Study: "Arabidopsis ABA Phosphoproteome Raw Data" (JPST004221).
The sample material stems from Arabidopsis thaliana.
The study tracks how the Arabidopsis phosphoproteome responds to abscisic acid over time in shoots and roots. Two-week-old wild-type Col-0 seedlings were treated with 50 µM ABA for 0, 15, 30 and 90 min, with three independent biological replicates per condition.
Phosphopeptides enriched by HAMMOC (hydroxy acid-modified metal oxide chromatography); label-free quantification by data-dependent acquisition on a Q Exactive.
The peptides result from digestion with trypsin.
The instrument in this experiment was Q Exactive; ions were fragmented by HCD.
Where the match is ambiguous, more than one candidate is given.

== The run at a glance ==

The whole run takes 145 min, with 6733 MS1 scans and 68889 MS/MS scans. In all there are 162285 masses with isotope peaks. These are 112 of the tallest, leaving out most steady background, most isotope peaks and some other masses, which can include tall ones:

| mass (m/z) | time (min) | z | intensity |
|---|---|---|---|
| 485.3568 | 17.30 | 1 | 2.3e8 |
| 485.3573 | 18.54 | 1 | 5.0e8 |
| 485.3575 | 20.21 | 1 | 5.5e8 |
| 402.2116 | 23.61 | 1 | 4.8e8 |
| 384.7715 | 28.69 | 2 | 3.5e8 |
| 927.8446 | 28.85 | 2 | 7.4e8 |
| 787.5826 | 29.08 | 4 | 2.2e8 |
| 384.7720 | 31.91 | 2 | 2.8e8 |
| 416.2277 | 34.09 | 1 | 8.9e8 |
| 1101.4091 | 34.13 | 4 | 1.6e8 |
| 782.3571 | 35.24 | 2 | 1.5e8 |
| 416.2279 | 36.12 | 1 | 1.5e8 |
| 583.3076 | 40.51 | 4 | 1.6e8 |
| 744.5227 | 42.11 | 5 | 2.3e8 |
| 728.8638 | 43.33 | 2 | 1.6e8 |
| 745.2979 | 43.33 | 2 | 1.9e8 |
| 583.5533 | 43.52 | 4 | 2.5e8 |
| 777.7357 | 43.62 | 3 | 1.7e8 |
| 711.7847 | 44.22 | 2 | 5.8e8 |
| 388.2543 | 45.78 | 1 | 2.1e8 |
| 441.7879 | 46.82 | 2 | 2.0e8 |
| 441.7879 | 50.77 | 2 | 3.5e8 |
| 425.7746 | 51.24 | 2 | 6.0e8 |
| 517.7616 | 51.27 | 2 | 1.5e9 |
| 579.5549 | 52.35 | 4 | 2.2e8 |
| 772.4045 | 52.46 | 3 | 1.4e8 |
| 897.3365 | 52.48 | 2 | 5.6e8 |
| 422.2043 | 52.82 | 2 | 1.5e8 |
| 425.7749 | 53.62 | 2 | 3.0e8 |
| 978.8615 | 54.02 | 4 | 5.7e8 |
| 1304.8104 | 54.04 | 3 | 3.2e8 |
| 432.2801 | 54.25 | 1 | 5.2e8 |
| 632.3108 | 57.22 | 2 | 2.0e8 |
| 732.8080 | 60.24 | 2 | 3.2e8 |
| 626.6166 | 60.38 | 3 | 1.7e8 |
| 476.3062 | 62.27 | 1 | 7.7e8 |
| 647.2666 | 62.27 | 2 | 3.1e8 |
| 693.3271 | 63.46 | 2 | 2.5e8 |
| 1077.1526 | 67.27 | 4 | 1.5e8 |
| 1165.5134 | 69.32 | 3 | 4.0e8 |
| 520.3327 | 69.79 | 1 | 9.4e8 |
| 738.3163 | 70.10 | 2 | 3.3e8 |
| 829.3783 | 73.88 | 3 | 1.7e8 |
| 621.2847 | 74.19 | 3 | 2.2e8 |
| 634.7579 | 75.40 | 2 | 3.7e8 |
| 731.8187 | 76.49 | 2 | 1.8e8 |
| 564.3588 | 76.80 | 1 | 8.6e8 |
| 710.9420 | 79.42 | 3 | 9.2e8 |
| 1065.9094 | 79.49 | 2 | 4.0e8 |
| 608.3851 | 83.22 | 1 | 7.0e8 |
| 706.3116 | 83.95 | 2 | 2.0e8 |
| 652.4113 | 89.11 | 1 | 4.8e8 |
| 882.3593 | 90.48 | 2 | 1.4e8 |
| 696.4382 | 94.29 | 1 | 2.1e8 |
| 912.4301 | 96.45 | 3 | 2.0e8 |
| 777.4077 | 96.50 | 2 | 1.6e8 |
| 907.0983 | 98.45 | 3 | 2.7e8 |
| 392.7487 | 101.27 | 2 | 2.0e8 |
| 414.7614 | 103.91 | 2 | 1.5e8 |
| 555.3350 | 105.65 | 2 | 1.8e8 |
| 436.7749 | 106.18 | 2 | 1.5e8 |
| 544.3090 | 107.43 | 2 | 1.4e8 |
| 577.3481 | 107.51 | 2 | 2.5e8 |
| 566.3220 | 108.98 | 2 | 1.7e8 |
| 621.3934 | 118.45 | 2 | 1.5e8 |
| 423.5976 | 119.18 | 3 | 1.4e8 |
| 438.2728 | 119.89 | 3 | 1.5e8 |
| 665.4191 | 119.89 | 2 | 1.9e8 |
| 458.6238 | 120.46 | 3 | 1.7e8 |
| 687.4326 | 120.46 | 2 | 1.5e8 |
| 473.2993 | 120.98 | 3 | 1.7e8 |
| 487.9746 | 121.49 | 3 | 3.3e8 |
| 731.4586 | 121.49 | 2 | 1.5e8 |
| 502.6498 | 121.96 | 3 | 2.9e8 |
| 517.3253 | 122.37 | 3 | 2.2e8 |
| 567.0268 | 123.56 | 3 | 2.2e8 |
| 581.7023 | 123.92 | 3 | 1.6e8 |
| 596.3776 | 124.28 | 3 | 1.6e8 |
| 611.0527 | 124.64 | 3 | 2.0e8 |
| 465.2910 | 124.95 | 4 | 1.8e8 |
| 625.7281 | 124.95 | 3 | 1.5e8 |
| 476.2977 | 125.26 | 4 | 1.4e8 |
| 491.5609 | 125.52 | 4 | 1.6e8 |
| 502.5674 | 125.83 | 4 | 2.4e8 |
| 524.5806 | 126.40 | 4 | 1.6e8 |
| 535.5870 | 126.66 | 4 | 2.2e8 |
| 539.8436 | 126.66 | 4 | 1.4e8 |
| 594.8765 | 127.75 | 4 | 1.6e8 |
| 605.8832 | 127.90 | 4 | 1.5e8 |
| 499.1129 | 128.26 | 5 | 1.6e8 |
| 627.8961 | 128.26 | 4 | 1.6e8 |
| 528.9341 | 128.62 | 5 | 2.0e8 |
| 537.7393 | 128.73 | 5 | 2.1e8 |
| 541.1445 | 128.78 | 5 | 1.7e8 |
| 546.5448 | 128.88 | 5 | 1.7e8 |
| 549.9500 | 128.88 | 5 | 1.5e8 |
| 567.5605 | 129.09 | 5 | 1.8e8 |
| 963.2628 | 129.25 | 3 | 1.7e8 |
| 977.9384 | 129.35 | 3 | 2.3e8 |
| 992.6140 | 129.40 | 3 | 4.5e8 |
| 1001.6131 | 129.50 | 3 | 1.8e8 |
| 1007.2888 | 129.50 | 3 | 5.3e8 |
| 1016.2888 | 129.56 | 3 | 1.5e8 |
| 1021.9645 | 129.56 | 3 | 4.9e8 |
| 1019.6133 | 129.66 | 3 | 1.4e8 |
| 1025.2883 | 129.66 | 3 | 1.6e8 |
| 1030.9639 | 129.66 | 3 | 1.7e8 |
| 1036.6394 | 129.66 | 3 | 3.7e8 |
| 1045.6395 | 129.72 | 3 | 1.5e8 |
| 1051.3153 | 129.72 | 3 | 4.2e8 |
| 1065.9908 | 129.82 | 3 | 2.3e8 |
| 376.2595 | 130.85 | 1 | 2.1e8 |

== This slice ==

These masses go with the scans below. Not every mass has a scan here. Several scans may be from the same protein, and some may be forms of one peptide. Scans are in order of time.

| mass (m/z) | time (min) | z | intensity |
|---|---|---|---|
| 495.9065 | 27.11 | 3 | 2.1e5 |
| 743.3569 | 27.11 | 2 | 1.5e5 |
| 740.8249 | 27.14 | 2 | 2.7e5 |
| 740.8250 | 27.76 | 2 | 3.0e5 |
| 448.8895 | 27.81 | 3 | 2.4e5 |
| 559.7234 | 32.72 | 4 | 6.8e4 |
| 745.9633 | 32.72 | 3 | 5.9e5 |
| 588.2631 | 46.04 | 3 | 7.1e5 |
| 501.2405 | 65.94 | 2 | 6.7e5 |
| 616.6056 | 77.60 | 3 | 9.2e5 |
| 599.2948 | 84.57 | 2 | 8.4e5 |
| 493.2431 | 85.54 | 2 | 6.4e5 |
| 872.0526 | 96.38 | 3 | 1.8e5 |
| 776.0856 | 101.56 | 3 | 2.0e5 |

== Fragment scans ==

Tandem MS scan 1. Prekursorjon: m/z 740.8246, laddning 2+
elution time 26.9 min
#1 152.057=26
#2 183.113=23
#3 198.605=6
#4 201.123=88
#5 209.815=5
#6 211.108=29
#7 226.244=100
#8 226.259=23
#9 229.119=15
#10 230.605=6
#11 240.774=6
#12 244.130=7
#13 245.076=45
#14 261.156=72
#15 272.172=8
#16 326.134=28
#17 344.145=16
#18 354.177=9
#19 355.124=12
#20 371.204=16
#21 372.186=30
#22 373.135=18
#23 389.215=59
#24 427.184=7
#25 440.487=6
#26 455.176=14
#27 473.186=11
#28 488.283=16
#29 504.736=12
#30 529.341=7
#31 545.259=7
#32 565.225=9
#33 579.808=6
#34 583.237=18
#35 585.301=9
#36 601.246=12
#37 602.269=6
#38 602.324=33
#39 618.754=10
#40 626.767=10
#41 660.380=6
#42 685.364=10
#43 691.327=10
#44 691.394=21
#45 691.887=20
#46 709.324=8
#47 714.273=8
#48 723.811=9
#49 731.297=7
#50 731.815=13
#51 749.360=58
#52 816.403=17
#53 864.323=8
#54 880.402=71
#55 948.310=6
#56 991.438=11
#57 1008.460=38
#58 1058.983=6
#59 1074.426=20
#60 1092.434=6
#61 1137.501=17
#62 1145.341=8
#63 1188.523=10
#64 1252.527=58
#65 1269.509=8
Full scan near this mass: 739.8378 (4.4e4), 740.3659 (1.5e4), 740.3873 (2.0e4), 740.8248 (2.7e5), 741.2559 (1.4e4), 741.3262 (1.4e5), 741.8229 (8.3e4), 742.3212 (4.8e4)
Annotated peaks:
  261.156 y2
  389.215 y3
  488.283 y4
  602.324 y5
  749.360 y6
  880.402 y7
  1008.460 y8
  504.736 y8^2+
  1137.501 y9
  1252.527 y10
  626.767 y10^2+
  229.119 b2
  344.145 b3
  473.186 b4
  601.246 b5
  1092.434 b9
  244.130 y2-17
  371.204 y3-18
  372.186 y3-17
  585.301 y5-17
  685.364 y6-64
  816.403 y7-64
  991.438 y8-17
  211.108 b2-18
  326.134 b3-18
  455.176 b4-18
  583.237 b5-18
  714.273 b6-18
  1074.426 b9-18
  201.123 a2
  731.815 parent-18^2+
  245.076 int DE
  355.124 int DEQ-18
  373.135 int DEQ
Peptide call: EVDEQMM[Oxidation]NVQNK
Reliability: very strong, 99%
Protein: Tubulin beta-9 chain (TUBB9, P29517)

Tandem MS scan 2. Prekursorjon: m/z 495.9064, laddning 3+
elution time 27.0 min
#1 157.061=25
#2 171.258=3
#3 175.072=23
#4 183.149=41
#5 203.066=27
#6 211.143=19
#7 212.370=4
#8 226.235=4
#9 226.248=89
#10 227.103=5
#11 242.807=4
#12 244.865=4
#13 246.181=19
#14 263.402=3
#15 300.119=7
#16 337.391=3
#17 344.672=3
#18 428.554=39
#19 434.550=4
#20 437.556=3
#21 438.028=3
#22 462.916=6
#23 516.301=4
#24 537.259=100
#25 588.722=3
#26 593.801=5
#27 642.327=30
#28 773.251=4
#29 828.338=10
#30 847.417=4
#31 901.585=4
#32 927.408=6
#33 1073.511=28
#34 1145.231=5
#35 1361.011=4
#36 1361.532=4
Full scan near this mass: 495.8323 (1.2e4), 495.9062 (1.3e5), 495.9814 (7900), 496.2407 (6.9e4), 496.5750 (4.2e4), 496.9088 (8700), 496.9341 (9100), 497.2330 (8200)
Annotated peaks:
  246.181 y2
  847.417 y7
  1073.511 y9
  537.259 y9^2+
  593.801 y10^2+
  642.327 y11^2+
  428.554 y11^3+
  203.066 b2
  300.119 b3
  175.072 a2
  183.149 int PI-28
  211.143 int PI
  227.103 int PE
Peptide call: SDPIPEKNDEDVK
Reliability: strong, 90%
Protein: Protein disulfide isomerase-like 1-4 (PDIL1-4, Q9FF55)

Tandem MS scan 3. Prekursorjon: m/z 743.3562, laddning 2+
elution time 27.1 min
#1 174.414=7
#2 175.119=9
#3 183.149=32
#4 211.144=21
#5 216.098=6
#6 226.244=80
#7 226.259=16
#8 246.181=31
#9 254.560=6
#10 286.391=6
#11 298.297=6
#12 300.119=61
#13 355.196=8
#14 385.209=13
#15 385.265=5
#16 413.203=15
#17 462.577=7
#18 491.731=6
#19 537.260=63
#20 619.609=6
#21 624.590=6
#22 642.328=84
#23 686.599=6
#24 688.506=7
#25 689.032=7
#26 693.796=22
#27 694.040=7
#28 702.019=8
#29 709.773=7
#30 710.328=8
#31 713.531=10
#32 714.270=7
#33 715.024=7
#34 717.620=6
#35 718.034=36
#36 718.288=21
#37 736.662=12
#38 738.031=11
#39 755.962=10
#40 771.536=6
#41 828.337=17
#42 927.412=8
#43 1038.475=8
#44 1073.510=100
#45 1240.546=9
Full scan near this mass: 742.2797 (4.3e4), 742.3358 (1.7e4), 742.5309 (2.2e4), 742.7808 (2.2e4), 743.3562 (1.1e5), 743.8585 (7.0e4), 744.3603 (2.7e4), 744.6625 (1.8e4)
The same neutral mass as scan 2, at another charge and at about the same time. Shared peaks include scan 2's b3, y2, y9, y9^2+ and y11^2+.
Annotated peaks:
  246.181 y2
  1073.510 y9
  537.260 y9^2+
  642.328 y11^2+
  300.119 b3
  413.203 b4
  385.209 a4
  183.149 int PI-28
  211.144 int PI
  355.196 int PEK
Peptide call: SDPIPEKNDEDVK
Reliability: strong, 90%
Protein: Protein disulfide isomerase-like 1-4 (PDIL1-4, Q9FF55)

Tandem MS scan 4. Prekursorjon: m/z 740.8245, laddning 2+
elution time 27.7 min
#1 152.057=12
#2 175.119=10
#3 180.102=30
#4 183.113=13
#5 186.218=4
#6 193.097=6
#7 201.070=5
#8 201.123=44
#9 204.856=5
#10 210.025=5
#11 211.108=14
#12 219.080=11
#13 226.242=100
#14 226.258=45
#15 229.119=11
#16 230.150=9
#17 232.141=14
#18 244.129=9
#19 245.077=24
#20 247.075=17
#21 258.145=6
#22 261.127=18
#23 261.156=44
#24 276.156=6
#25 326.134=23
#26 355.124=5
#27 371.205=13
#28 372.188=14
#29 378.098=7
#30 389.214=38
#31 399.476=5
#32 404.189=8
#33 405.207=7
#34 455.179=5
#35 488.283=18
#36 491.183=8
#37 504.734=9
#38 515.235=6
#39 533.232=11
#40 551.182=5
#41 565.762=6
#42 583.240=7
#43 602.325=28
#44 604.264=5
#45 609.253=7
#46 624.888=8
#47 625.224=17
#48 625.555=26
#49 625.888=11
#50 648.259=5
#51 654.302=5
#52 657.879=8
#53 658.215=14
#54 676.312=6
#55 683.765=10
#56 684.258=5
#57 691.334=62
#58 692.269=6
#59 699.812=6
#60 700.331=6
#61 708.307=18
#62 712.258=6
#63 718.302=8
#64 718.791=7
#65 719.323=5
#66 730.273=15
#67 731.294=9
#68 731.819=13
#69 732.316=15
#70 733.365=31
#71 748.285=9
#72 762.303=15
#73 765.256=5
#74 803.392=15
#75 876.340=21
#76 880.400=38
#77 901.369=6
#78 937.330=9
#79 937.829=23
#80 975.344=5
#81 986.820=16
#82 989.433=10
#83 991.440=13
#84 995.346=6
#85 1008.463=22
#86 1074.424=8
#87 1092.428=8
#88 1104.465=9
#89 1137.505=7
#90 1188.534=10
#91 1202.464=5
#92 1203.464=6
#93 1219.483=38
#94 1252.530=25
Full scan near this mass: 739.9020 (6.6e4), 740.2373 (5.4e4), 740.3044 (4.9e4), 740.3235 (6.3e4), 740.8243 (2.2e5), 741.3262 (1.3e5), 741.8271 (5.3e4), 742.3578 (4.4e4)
Same precursor as scan 1. A modification may sit on another residue here, which would move the fragments between the two sites. Recurring here: that scan's y3, y4, y5, y7, y8, y8^2+, y9 and y10.
Annotated peaks:
  261.156 y2
  389.214 y3
  488.283 y4
  602.325 y5
  733.365 y6
  880.400 y7
  1008.463 y8
  504.734 y8^2+
  1137.505 y9
  1252.530 y10
  229.119 b2
  748.285 b6
  1092.428 b9
  244.129 y2-17
  371.205 y3-18
  372.188 y3-17
  991.440 y8-17
  1188.534 y10-64
  211.108 b2-18
  326.134 b3-18
  455.179 b4-18
  583.240 b5-18
  730.273 b6-18
  1074.424 b9-18
  1203.464 b10-17
  201.123 a2
  731.819 parent-18^2+
  732.316 parent-17^2+
Peptide call: EVDEQM[Oxidation]MNVQNK
Reliability: very strong, 99%
Protein: Tubulin beta-9 chain (TUBB9, P29517)

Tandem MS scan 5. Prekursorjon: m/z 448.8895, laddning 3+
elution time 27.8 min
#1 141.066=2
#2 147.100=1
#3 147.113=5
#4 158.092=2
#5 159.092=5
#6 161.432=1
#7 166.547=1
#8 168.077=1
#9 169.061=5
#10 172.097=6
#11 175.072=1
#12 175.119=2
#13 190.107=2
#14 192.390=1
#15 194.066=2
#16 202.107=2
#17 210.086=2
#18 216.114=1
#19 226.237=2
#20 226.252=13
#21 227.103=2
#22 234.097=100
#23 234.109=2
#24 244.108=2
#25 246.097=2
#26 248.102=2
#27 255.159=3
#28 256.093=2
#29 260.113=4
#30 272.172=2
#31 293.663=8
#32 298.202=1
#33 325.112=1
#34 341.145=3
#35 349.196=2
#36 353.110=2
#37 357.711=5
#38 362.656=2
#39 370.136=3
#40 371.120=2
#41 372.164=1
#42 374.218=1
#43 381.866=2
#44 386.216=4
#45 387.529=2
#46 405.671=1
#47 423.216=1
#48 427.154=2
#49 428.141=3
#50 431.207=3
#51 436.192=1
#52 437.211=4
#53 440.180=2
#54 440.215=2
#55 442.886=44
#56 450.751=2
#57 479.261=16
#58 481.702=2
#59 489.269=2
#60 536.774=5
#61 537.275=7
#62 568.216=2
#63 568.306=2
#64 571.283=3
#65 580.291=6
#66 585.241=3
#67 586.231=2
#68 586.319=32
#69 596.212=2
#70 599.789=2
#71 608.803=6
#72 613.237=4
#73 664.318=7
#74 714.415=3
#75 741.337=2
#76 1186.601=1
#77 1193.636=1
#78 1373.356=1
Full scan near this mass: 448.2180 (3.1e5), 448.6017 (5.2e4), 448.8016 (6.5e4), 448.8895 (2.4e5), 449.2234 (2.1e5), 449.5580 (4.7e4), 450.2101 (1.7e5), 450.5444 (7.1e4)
Annotated peaks:
  147.113 y1
  489.269 y4
  586.319 y5
  293.663 y5^2+
  714.415 y6
  357.711 y6^2+
  450.751 y7^2+
  479.261 y8^2+
  536.774 y9^2+
  580.291 y10^2+
  608.803 y11^2+
  568.306 y5-18
  349.196 y6-17^2+
  571.283 y10-18^2+
  168.077 b2-18
  169.061 b2-17
  256.093 b3-17
  370.136 b4-18
  371.120 b4-17
  427.154 b5-18
  428.141 b5-17
  613.237 b6-18
  741.337 b7-18
  158.092 a2
  442.886 parent-18^3+
  216.114 int GW-28
  227.103 int PE
  244.108 int GW
  341.145 int PEN
  440.215 int PENV
  159.092 imm W
Peptide call: QGSDGWKPENVK
Reliability: very strong, 99%
Protein: Embryo-specific protein ATS3A (ATS3A, Q681K2)

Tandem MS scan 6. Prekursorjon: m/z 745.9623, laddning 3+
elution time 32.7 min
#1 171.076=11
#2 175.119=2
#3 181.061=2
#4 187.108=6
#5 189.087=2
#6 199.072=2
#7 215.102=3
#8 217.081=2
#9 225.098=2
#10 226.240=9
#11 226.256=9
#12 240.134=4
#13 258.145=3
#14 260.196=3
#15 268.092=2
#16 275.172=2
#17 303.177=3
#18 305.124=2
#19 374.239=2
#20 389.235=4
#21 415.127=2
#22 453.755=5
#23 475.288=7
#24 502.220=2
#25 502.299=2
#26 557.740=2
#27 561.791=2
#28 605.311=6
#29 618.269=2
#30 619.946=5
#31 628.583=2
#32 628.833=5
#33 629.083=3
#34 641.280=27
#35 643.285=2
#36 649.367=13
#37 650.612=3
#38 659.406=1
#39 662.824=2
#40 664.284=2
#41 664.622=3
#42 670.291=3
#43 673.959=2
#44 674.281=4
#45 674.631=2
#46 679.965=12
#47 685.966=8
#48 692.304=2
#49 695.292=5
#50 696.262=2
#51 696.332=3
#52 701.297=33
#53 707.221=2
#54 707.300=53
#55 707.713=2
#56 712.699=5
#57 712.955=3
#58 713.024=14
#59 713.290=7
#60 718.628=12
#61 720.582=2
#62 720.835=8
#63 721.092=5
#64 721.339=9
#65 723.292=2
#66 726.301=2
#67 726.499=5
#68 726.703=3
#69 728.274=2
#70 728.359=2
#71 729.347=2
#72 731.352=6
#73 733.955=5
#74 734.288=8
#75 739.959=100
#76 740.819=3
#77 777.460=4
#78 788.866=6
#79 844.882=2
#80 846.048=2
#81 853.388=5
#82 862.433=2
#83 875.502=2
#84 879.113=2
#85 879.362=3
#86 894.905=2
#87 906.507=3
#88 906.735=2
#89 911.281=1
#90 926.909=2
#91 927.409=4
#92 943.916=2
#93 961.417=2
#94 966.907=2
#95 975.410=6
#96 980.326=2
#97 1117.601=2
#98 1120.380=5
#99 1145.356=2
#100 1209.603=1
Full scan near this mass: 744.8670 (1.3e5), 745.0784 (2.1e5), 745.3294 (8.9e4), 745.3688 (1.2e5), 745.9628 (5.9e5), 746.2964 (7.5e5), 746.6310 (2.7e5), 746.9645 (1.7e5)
Annotated peaks:
  260.196 y2
  374.239 y3
  502.299 y4
  649.367 y5
  777.460 y6
  389.235 y6^2+
  906.507 y7
  453.755 y7^2+
  561.791 y9^2+
  1209.603 y10
  605.311 y10^2+
  662.824 y11^2+
  731.352 y12^2+
  788.866 y13^2+
  853.388 y14^2+
  926.909 y15^2+
  618.269 y15^3+
  217.081 b2
  844.882 y14-17^2+
  894.905 y15-64^2+
  961.417 y16-98^2+
  199.072 b2-18
  980.326 b16-17^2+
  189.087 a2
  739.959 parent-18^3+
  927.409 y15^2+ isotope
Peptide call: ESS[Phospho]M[Oxidation]EDHDSSEEKFQNLK
Reliability: strong, 95%
Protein: Uncharacterized protein (AXX17_At5g27230, A0A178UAG0)

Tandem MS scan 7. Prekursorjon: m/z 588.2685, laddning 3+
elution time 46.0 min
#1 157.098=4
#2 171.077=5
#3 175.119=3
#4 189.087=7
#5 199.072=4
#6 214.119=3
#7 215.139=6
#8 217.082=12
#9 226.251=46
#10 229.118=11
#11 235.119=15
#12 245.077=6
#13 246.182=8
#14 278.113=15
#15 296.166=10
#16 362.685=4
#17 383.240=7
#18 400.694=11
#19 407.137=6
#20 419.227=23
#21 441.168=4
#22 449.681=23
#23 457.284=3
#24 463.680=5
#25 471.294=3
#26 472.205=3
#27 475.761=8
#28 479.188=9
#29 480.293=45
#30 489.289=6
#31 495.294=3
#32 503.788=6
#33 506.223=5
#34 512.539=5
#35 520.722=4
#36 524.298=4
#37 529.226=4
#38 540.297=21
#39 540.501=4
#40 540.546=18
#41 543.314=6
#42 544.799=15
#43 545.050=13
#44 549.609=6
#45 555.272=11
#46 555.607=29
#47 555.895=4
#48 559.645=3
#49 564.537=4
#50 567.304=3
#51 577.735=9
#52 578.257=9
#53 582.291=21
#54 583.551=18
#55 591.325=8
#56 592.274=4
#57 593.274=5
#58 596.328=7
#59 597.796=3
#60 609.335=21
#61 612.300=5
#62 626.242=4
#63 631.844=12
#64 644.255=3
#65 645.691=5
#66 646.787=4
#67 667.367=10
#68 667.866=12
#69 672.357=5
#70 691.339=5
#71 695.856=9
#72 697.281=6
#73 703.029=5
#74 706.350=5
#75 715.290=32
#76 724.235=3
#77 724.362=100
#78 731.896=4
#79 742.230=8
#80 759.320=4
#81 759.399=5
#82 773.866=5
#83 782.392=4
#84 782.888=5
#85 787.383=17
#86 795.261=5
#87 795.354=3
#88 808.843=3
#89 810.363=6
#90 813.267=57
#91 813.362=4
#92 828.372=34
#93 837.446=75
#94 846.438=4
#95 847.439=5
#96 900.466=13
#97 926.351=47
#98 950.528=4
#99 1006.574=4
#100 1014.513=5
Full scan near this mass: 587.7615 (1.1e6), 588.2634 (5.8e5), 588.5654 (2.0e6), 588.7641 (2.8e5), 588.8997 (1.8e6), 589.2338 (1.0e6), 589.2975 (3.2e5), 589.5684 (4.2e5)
Annotated peaks:
  246.182 y2
  383.240 y3
  480.293 y4
  609.335 y5
  724.362 y6
  362.685 y6^2+
  837.446 y7
  419.227 y7^2+
  950.528 y8
  773.866 y13^2+
  217.082 b2
  742.230 b6
  813.267 b7
  407.137 b7^2+
  926.351 b8
  463.680 b8^2+
  577.735 b10^2+
  808.843 b14^2+
  591.325 y5-18
  296.166 y5-18^2+
  706.350 y6-18
  782.392 y14-98^2+
  199.072 b2-18
  529.226 b5-98
  644.255 b6-98
  715.290 b7-98
  795.261 b7-18
  828.372 b8-98
  189.087 a2
  555.607 parent-98^3+
  229.118 int LD
  235.119 int PH
  245.077 int DE
  479.188 int DEPH
  782.888 y14-98^2+ isotope
Peptide call: TDS[Phospho]DKDAILDEPHVK
Reliability: very strong, 98%
Protein: hypothetical protein (AT9943_LOCUS5158, A0A7G2E802)

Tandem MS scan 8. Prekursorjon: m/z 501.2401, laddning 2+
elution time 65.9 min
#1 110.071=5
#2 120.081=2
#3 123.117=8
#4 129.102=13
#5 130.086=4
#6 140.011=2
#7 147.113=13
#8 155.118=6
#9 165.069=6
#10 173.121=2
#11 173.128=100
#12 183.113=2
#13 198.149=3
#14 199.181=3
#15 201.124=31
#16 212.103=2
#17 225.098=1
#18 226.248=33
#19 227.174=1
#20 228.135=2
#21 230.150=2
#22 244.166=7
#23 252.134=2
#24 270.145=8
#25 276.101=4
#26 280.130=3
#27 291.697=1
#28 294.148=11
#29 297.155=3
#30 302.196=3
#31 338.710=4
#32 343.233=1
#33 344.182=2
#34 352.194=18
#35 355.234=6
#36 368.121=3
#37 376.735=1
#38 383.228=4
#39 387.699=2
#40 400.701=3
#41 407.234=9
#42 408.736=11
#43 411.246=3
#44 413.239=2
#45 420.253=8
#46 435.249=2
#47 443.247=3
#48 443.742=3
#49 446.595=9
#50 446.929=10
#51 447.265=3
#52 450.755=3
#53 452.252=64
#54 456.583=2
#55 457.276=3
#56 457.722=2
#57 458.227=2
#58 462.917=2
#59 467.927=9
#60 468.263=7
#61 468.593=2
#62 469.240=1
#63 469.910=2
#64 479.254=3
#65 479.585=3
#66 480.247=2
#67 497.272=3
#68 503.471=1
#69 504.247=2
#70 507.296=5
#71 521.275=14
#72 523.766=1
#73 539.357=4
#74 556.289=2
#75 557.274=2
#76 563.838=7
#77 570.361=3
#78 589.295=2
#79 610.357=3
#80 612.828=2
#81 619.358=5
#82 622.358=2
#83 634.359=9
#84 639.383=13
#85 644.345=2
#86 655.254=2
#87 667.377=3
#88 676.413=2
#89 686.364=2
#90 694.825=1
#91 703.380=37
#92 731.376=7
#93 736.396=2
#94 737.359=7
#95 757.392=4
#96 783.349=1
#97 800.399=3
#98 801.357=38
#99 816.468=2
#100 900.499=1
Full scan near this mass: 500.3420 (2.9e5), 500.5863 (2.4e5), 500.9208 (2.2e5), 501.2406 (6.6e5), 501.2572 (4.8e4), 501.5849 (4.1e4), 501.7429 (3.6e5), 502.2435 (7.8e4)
Annotated peaks:
  147.113 y1
  294.148 y2
  407.234 y3
  521.275 y4
  634.359 y5
  801.357 y6
  457.722 y7^2+
  201.124 b2
  368.121 b3
  129.102 y1-18
  130.086 y1-17
  230.150 y2-64
  343.233 y3-64
  457.276 y4-64
  504.247 y4-17
  570.361 y5-64
  703.380 y6-98
  737.359 y6-64
  783.349 y6-18
  352.194 y6-98^2+
  816.468 y7-98
  408.736 y7-98^2+
  183.113 b2-18
  270.145 b3-98
  383.228 b4-98
  497.272 b5-98
  610.357 b6-98
  757.392 b7-98
  173.128 a2
  452.252 parent-98^2+
  469.240 parent-64^2+
  228.135 int LN
Peptide call: SLS[Phospho]LNLM[Oxidation]K
Reliability: strong, 85%
Other possibilities: SLS[Phospho]INLM[Oxidation]K (very weak, 15%)
Leucine and isoleucine cannot be told apart here.
Protein: Calcium-dependent protein kinase 30 (CPK30, Q9SSF8) (or a close relative)

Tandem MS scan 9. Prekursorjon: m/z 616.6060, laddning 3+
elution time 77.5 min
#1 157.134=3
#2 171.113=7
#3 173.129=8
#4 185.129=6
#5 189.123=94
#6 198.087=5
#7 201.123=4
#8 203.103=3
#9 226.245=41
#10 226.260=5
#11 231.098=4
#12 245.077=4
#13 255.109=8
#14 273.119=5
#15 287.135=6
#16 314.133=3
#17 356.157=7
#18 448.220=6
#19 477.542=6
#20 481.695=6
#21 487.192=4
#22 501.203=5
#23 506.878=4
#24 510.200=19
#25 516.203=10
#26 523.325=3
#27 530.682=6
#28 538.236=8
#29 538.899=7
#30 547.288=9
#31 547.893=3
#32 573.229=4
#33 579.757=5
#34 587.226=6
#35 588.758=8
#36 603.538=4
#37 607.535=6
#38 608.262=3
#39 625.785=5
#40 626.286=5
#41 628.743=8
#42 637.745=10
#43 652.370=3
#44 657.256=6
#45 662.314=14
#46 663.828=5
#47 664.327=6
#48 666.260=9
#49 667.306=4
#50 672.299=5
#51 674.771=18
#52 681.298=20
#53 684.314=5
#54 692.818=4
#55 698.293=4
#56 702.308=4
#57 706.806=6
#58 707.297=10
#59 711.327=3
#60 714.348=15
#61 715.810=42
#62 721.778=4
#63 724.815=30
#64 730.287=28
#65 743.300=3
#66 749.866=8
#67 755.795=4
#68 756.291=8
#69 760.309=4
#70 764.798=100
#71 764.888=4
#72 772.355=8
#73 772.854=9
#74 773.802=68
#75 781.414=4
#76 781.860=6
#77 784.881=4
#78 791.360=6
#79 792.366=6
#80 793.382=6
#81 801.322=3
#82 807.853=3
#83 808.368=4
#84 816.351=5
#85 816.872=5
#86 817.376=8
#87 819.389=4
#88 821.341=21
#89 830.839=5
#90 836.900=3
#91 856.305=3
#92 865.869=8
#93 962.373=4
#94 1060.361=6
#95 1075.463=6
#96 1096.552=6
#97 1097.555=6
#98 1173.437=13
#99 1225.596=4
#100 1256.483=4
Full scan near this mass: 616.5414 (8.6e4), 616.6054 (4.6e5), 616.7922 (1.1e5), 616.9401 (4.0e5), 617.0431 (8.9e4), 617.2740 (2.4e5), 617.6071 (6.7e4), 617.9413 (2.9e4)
Annotated peaks:
  189.123 y2
  1060.361 b9
  530.682 b9^2+
  1173.437 b10
  587.226 b10^2+
  637.745 b11^2+
  666.260 b12^2+
  730.287 b13^2+
  773.802 b14^2+
  865.869 b16^2+
  171.113 y2-18
  547.288 y11-18^2+
  962.373 b9-98
  481.695 b9-98^2+
  1075.463 b10-98
  538.236 b10-98^2+
  1256.483 b11-18
  588.758 b11-98^2+
  628.743 b11-18^2+
  657.256 b12-18^2+
  681.298 b13-98^2+
  721.778 b13-17^2+
  724.815 b14-98^2+
  764.798 b14-18^2+
  821.341 b15-18^2+
  816.872 b16-98^2+
  157.134 int AL-28
  173.129 int SI-28
  185.129 int AL
  201.123 int SI
  255.109 int GQS-18
  273.119 int GQS
  287.135 int TGQ
  817.376 b16-98^2+ isotope
Peptide call: DGS[Phospho]M[Oxidation]HLHDALTGQSIAV
Reliability: very strong, 99%
Protein: Calcium-dependent protein kinase 30 (CPK30, Q9SSF8)

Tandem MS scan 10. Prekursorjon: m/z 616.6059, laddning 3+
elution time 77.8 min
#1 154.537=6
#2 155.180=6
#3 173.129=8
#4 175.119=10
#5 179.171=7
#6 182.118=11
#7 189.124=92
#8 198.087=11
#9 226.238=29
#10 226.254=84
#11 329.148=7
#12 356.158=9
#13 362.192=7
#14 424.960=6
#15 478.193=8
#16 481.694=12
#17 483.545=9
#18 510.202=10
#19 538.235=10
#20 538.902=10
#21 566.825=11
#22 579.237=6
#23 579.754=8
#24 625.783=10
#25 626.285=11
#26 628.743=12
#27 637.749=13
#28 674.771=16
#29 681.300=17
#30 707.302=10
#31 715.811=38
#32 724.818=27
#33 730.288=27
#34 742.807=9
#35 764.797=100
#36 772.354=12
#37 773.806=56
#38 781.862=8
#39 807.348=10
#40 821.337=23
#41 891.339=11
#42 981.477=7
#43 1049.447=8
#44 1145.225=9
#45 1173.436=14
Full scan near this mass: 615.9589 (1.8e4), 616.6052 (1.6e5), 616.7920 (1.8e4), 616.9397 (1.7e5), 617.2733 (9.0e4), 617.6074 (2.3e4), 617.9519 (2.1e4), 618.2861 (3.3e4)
The same precursor as scan 9 and at about the same time. The peaks in common include that scan's b10, b11^2+, b13^2+, b14^2+ and y2.
Annotated peaks:
  189.124 y2
  1173.436 b10
  637.749 b11^2+
  730.288 b13^2+
  773.806 b14^2+
  891.339 b8-98
  481.694 b9-98^2+
  538.235 b10-98^2+
  628.743 b11-18^2+
  681.300 b13-98^2+
  724.818 b14-98^2+
  764.797 b14-18^2+
  821.337 b15-18^2+
Peptide call: DGS[Phospho]M[Oxidation]HLHDALTGQSIAV
Reliability: strong, 90%
Protein: Calcium-dependent protein kinase 30 (CPK30, Q9SSF8)

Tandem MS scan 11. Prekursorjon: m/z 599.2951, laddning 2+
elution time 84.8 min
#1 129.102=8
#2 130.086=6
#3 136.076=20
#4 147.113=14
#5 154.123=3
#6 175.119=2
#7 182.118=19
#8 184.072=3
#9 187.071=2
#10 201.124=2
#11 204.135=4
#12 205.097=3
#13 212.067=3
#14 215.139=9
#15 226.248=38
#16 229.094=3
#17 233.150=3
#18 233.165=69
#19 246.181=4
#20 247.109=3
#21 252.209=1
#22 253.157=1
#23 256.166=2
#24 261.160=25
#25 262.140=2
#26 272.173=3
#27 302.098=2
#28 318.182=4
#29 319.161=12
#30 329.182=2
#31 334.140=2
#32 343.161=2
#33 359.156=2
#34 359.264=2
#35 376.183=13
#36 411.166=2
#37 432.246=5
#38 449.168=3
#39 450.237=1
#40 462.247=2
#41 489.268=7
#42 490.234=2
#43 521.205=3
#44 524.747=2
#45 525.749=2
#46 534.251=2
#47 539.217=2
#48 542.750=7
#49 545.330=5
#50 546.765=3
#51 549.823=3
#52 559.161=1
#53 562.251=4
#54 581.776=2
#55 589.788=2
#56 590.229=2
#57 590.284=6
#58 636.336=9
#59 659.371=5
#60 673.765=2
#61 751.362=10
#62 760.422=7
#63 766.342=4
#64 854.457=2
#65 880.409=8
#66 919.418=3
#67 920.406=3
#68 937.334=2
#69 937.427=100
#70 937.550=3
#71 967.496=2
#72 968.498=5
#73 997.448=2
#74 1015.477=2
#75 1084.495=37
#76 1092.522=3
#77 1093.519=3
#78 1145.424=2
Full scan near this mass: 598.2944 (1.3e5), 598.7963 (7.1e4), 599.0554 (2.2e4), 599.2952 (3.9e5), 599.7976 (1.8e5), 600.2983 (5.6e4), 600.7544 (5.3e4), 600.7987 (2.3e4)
Annotated peaks:
  147.113 y1
  262.140 y2
  376.183 y3
  489.268 y4
  636.336 y5
  751.362 y6
  880.409 y7
  937.427 y8
  1084.495 y9
  542.750 y9^2+
  261.160 b2
  318.182 b3
  562.251 b5
  129.102 y1-18
  130.086 y1-17
  359.156 y3-17
  920.406 y8-17
  919.418 b8-17
  233.165 a2
  590.284 parent-18^2+
  187.071 int GE
  205.097 int FG
  302.098 int GED
  334.140 int FGE
  343.161 int LND
  449.168 int FGED
Peptide call: IFGEDFLNDK
Reliability: very strong, 99%
Protein: Protein disulfide isomerase-like 1-4 (PDIL1-4, Q9FF55)

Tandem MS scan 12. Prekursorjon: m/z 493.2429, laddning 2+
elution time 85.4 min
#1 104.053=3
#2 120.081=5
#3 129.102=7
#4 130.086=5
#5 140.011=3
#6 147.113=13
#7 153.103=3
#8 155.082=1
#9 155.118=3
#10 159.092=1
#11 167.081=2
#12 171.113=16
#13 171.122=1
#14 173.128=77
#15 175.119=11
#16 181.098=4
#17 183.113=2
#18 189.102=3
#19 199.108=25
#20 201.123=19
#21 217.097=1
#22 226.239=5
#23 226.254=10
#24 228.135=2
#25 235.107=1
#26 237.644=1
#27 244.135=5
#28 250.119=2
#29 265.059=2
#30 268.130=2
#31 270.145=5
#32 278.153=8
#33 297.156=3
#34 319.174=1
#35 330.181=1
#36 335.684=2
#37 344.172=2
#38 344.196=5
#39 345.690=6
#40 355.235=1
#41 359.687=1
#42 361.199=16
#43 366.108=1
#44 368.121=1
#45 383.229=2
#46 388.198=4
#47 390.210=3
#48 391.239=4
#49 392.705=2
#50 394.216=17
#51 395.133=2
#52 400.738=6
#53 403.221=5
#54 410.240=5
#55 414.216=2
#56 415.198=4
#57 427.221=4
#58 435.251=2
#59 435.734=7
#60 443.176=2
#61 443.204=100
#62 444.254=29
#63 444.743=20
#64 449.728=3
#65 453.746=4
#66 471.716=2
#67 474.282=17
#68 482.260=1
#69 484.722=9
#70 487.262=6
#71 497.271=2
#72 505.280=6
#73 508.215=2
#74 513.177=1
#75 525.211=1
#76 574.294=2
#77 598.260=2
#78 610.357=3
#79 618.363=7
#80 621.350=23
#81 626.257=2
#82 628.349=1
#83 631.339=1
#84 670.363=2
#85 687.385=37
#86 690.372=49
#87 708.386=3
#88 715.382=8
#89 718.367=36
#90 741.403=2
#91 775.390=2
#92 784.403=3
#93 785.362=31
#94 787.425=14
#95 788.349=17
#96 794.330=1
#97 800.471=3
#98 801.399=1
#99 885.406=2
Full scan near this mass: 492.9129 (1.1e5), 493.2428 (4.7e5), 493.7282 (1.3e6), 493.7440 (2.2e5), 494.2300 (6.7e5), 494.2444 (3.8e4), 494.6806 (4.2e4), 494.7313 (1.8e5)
Against scan 8, this peptide measures about 15.99 Da lighter. Recurring here: that scan's b2, b3 and y1. Shifted by that mass: that scan's y2 to 278.153, y3 to 391.239, y4 to 505.280, y5 to 618.363, y6 to 785.362.
Annotated peaks:
  147.113 y1
  278.153 y2
  391.239 y3
  505.280 y4
  618.363 y5
  785.362 y6
  449.728 y7^2+
  201.123 b2
  368.121 b3
  129.102 y1-18
  130.086 y1-17
  687.385 y6-98
  344.196 y6-98^2+
  800.471 y7-98
  400.738 y7-98^2+
  183.113 b2-18
  270.145 b3-98
  383.229 b4-98
  497.271 b5-98
  610.357 b6-98
  741.403 b7-98
  173.128 a2
  444.254 parent-98^2+
  395.133 int S[Phospho]LN
  508.215 int LS[Phospho]LN
  104.053 imm M
Peptide call: SLS[Phospho]LNLMK
Reliability: strong, 85%
Other possibilities: SLS[Phospho]INLMK (very weak, 15%)
Leucine and isoleucine cannot be told apart here.
Protein: Calcium-dependent protein kinase 30 (CPK30, Q9SSF8) (or a close relative)

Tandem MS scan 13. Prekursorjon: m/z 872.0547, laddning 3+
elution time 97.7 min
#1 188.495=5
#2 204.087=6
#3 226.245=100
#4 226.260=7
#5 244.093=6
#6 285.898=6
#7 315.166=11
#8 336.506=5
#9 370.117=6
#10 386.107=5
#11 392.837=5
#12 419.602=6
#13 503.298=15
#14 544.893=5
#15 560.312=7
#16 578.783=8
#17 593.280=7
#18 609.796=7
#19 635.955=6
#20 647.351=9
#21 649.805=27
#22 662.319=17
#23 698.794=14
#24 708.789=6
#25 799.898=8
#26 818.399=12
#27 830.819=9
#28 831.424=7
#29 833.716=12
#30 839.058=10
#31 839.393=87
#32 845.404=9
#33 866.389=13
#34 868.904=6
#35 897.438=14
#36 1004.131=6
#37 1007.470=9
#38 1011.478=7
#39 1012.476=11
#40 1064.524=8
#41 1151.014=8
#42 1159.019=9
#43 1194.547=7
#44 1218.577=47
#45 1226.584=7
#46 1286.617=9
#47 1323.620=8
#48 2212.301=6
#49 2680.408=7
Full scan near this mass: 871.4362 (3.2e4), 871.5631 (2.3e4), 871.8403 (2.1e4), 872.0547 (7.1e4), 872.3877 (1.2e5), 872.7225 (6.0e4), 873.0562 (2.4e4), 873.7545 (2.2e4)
Annotated peaks: no assignments
Peptide call: none found

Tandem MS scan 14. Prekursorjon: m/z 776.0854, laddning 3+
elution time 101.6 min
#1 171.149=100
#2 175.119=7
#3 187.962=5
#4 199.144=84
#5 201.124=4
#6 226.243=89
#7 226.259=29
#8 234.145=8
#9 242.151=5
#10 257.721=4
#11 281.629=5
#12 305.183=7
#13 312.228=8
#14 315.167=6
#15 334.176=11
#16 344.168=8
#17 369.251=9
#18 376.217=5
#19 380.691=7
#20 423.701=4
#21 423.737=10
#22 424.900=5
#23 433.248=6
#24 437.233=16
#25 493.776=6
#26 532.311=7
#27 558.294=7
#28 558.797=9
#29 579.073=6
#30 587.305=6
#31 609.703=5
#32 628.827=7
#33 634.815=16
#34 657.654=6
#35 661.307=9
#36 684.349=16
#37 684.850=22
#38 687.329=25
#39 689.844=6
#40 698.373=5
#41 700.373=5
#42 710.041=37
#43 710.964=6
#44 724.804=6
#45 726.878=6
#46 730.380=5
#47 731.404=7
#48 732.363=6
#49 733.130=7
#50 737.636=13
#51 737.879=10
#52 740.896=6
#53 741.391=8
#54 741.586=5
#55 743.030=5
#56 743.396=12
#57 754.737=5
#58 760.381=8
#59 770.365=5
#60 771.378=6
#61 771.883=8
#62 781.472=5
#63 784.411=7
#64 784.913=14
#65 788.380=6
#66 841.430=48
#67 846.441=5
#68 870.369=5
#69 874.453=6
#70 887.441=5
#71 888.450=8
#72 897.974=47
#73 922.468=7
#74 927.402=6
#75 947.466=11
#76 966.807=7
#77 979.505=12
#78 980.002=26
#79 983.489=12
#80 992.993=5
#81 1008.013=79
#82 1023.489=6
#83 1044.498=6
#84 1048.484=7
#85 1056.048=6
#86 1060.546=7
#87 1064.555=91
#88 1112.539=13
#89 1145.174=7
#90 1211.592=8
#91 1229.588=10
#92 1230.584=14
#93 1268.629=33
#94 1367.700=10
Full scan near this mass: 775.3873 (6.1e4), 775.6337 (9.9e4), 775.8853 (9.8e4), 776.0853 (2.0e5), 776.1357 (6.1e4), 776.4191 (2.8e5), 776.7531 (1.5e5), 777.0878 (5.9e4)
Annotated peaks:
  234.145 y2
  305.183 y3
  376.217 y4
  731.404 y7
  846.441 y8
  983.489 y9
  1112.539 y10
  1211.592 y11
  1268.629 y12
  634.815 y12^2+
  1367.700 y13
  684.349 y13^2+
  740.896 y14^2+
  784.411 y15^2+
  841.430 y16^2+
  897.974 y17^2+
  979.505 y18^2+
  1008.013 y19^2+
  1064.555 y20^2+
  710.041 y20^3+
  199.144 b2
  312.228 b3
  369.251 b4
  532.311 b5
  1056.048 y20-17^2+
  171.149 a2
  201.124 int SL
  242.151 int QL
  315.167 int LNS
  334.176 int LGY
  433.248 int VLGY
  684.850 y13^2+ isotope
  980.002 y18^2+ isotope
Peptide call: VVLGYLNSLVGVEHDQLNAASK
Reliability: very strong, 99%
Protein: Protein disulfide isomerase-like 1-4 (PDIL1-4, Q9FF55)

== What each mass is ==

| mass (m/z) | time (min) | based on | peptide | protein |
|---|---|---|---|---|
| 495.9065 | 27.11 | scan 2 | SDPIPEKNDEDVK | PDIL1-4 |
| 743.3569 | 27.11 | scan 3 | SDPIPEKNDEDVK | PDIL1-4 |
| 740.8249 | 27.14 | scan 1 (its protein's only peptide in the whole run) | EVDEQMM[Oxidation]NVQNK | TUBB9 (rests on one peptide) |
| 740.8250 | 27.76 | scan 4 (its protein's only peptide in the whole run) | EVDEQM[Oxidation]MNVQNK | TUBB9 (rests on one peptide) |
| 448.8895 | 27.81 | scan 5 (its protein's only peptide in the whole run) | QGSDGWKPENVK | ATS3A (rests on one peptide) |
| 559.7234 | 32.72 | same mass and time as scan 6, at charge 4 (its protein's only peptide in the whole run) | ESS[Phospho]M[Oxidation]EDHDSSEEKFQNLK | Uncharacterized protein (A0A178UAG0) (rests on one peptide) |
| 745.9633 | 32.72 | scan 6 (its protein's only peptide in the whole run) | ESS[Phospho]M[Oxidation]EDHDSSEEKFQNLK | Uncharacterized protein (A0A178UAG0) (rests on one peptide) |
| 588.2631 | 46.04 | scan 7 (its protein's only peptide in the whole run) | TDS[Phospho]DKDAILDEPHVK | hypothetical protein (A0A7G2E802) (rests on one peptide) |
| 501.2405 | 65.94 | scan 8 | SLS[Phospho]LNLM[Oxidation]K | CPK30 (or a close relative) |
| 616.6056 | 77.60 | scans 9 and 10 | DGS[Phospho]M[Oxidation]HLHDALTGQSIAV | CPK30 |
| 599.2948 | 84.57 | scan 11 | IFGEDFLNDK | PDIL1-4 |
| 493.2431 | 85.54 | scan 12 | SLS[Phospho]LNLMK | CPK30 (or a close relative) |
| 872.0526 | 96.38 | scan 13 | unknown | - |
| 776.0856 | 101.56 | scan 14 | VVLGYLNSLVGVEHDQLNAASK | PDIL1-4 |

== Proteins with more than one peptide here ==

- Scans 2, 3, 11 and 14: 3 peptides of Protein disulfide isomerase-like 1-4 (PDIL1-4, Q9FF55). These scans cover residues 230-251, 416-425 and 432-444 of its 597 residues.
- Scans 8, 9, 10 and 12: 2 peptides of Calcium-dependent protein kinase 30 (CPK30, Q9SSF8). These scans cover residues 517-541 of its 541 residues. 1 of the peptides could also come from a close relative.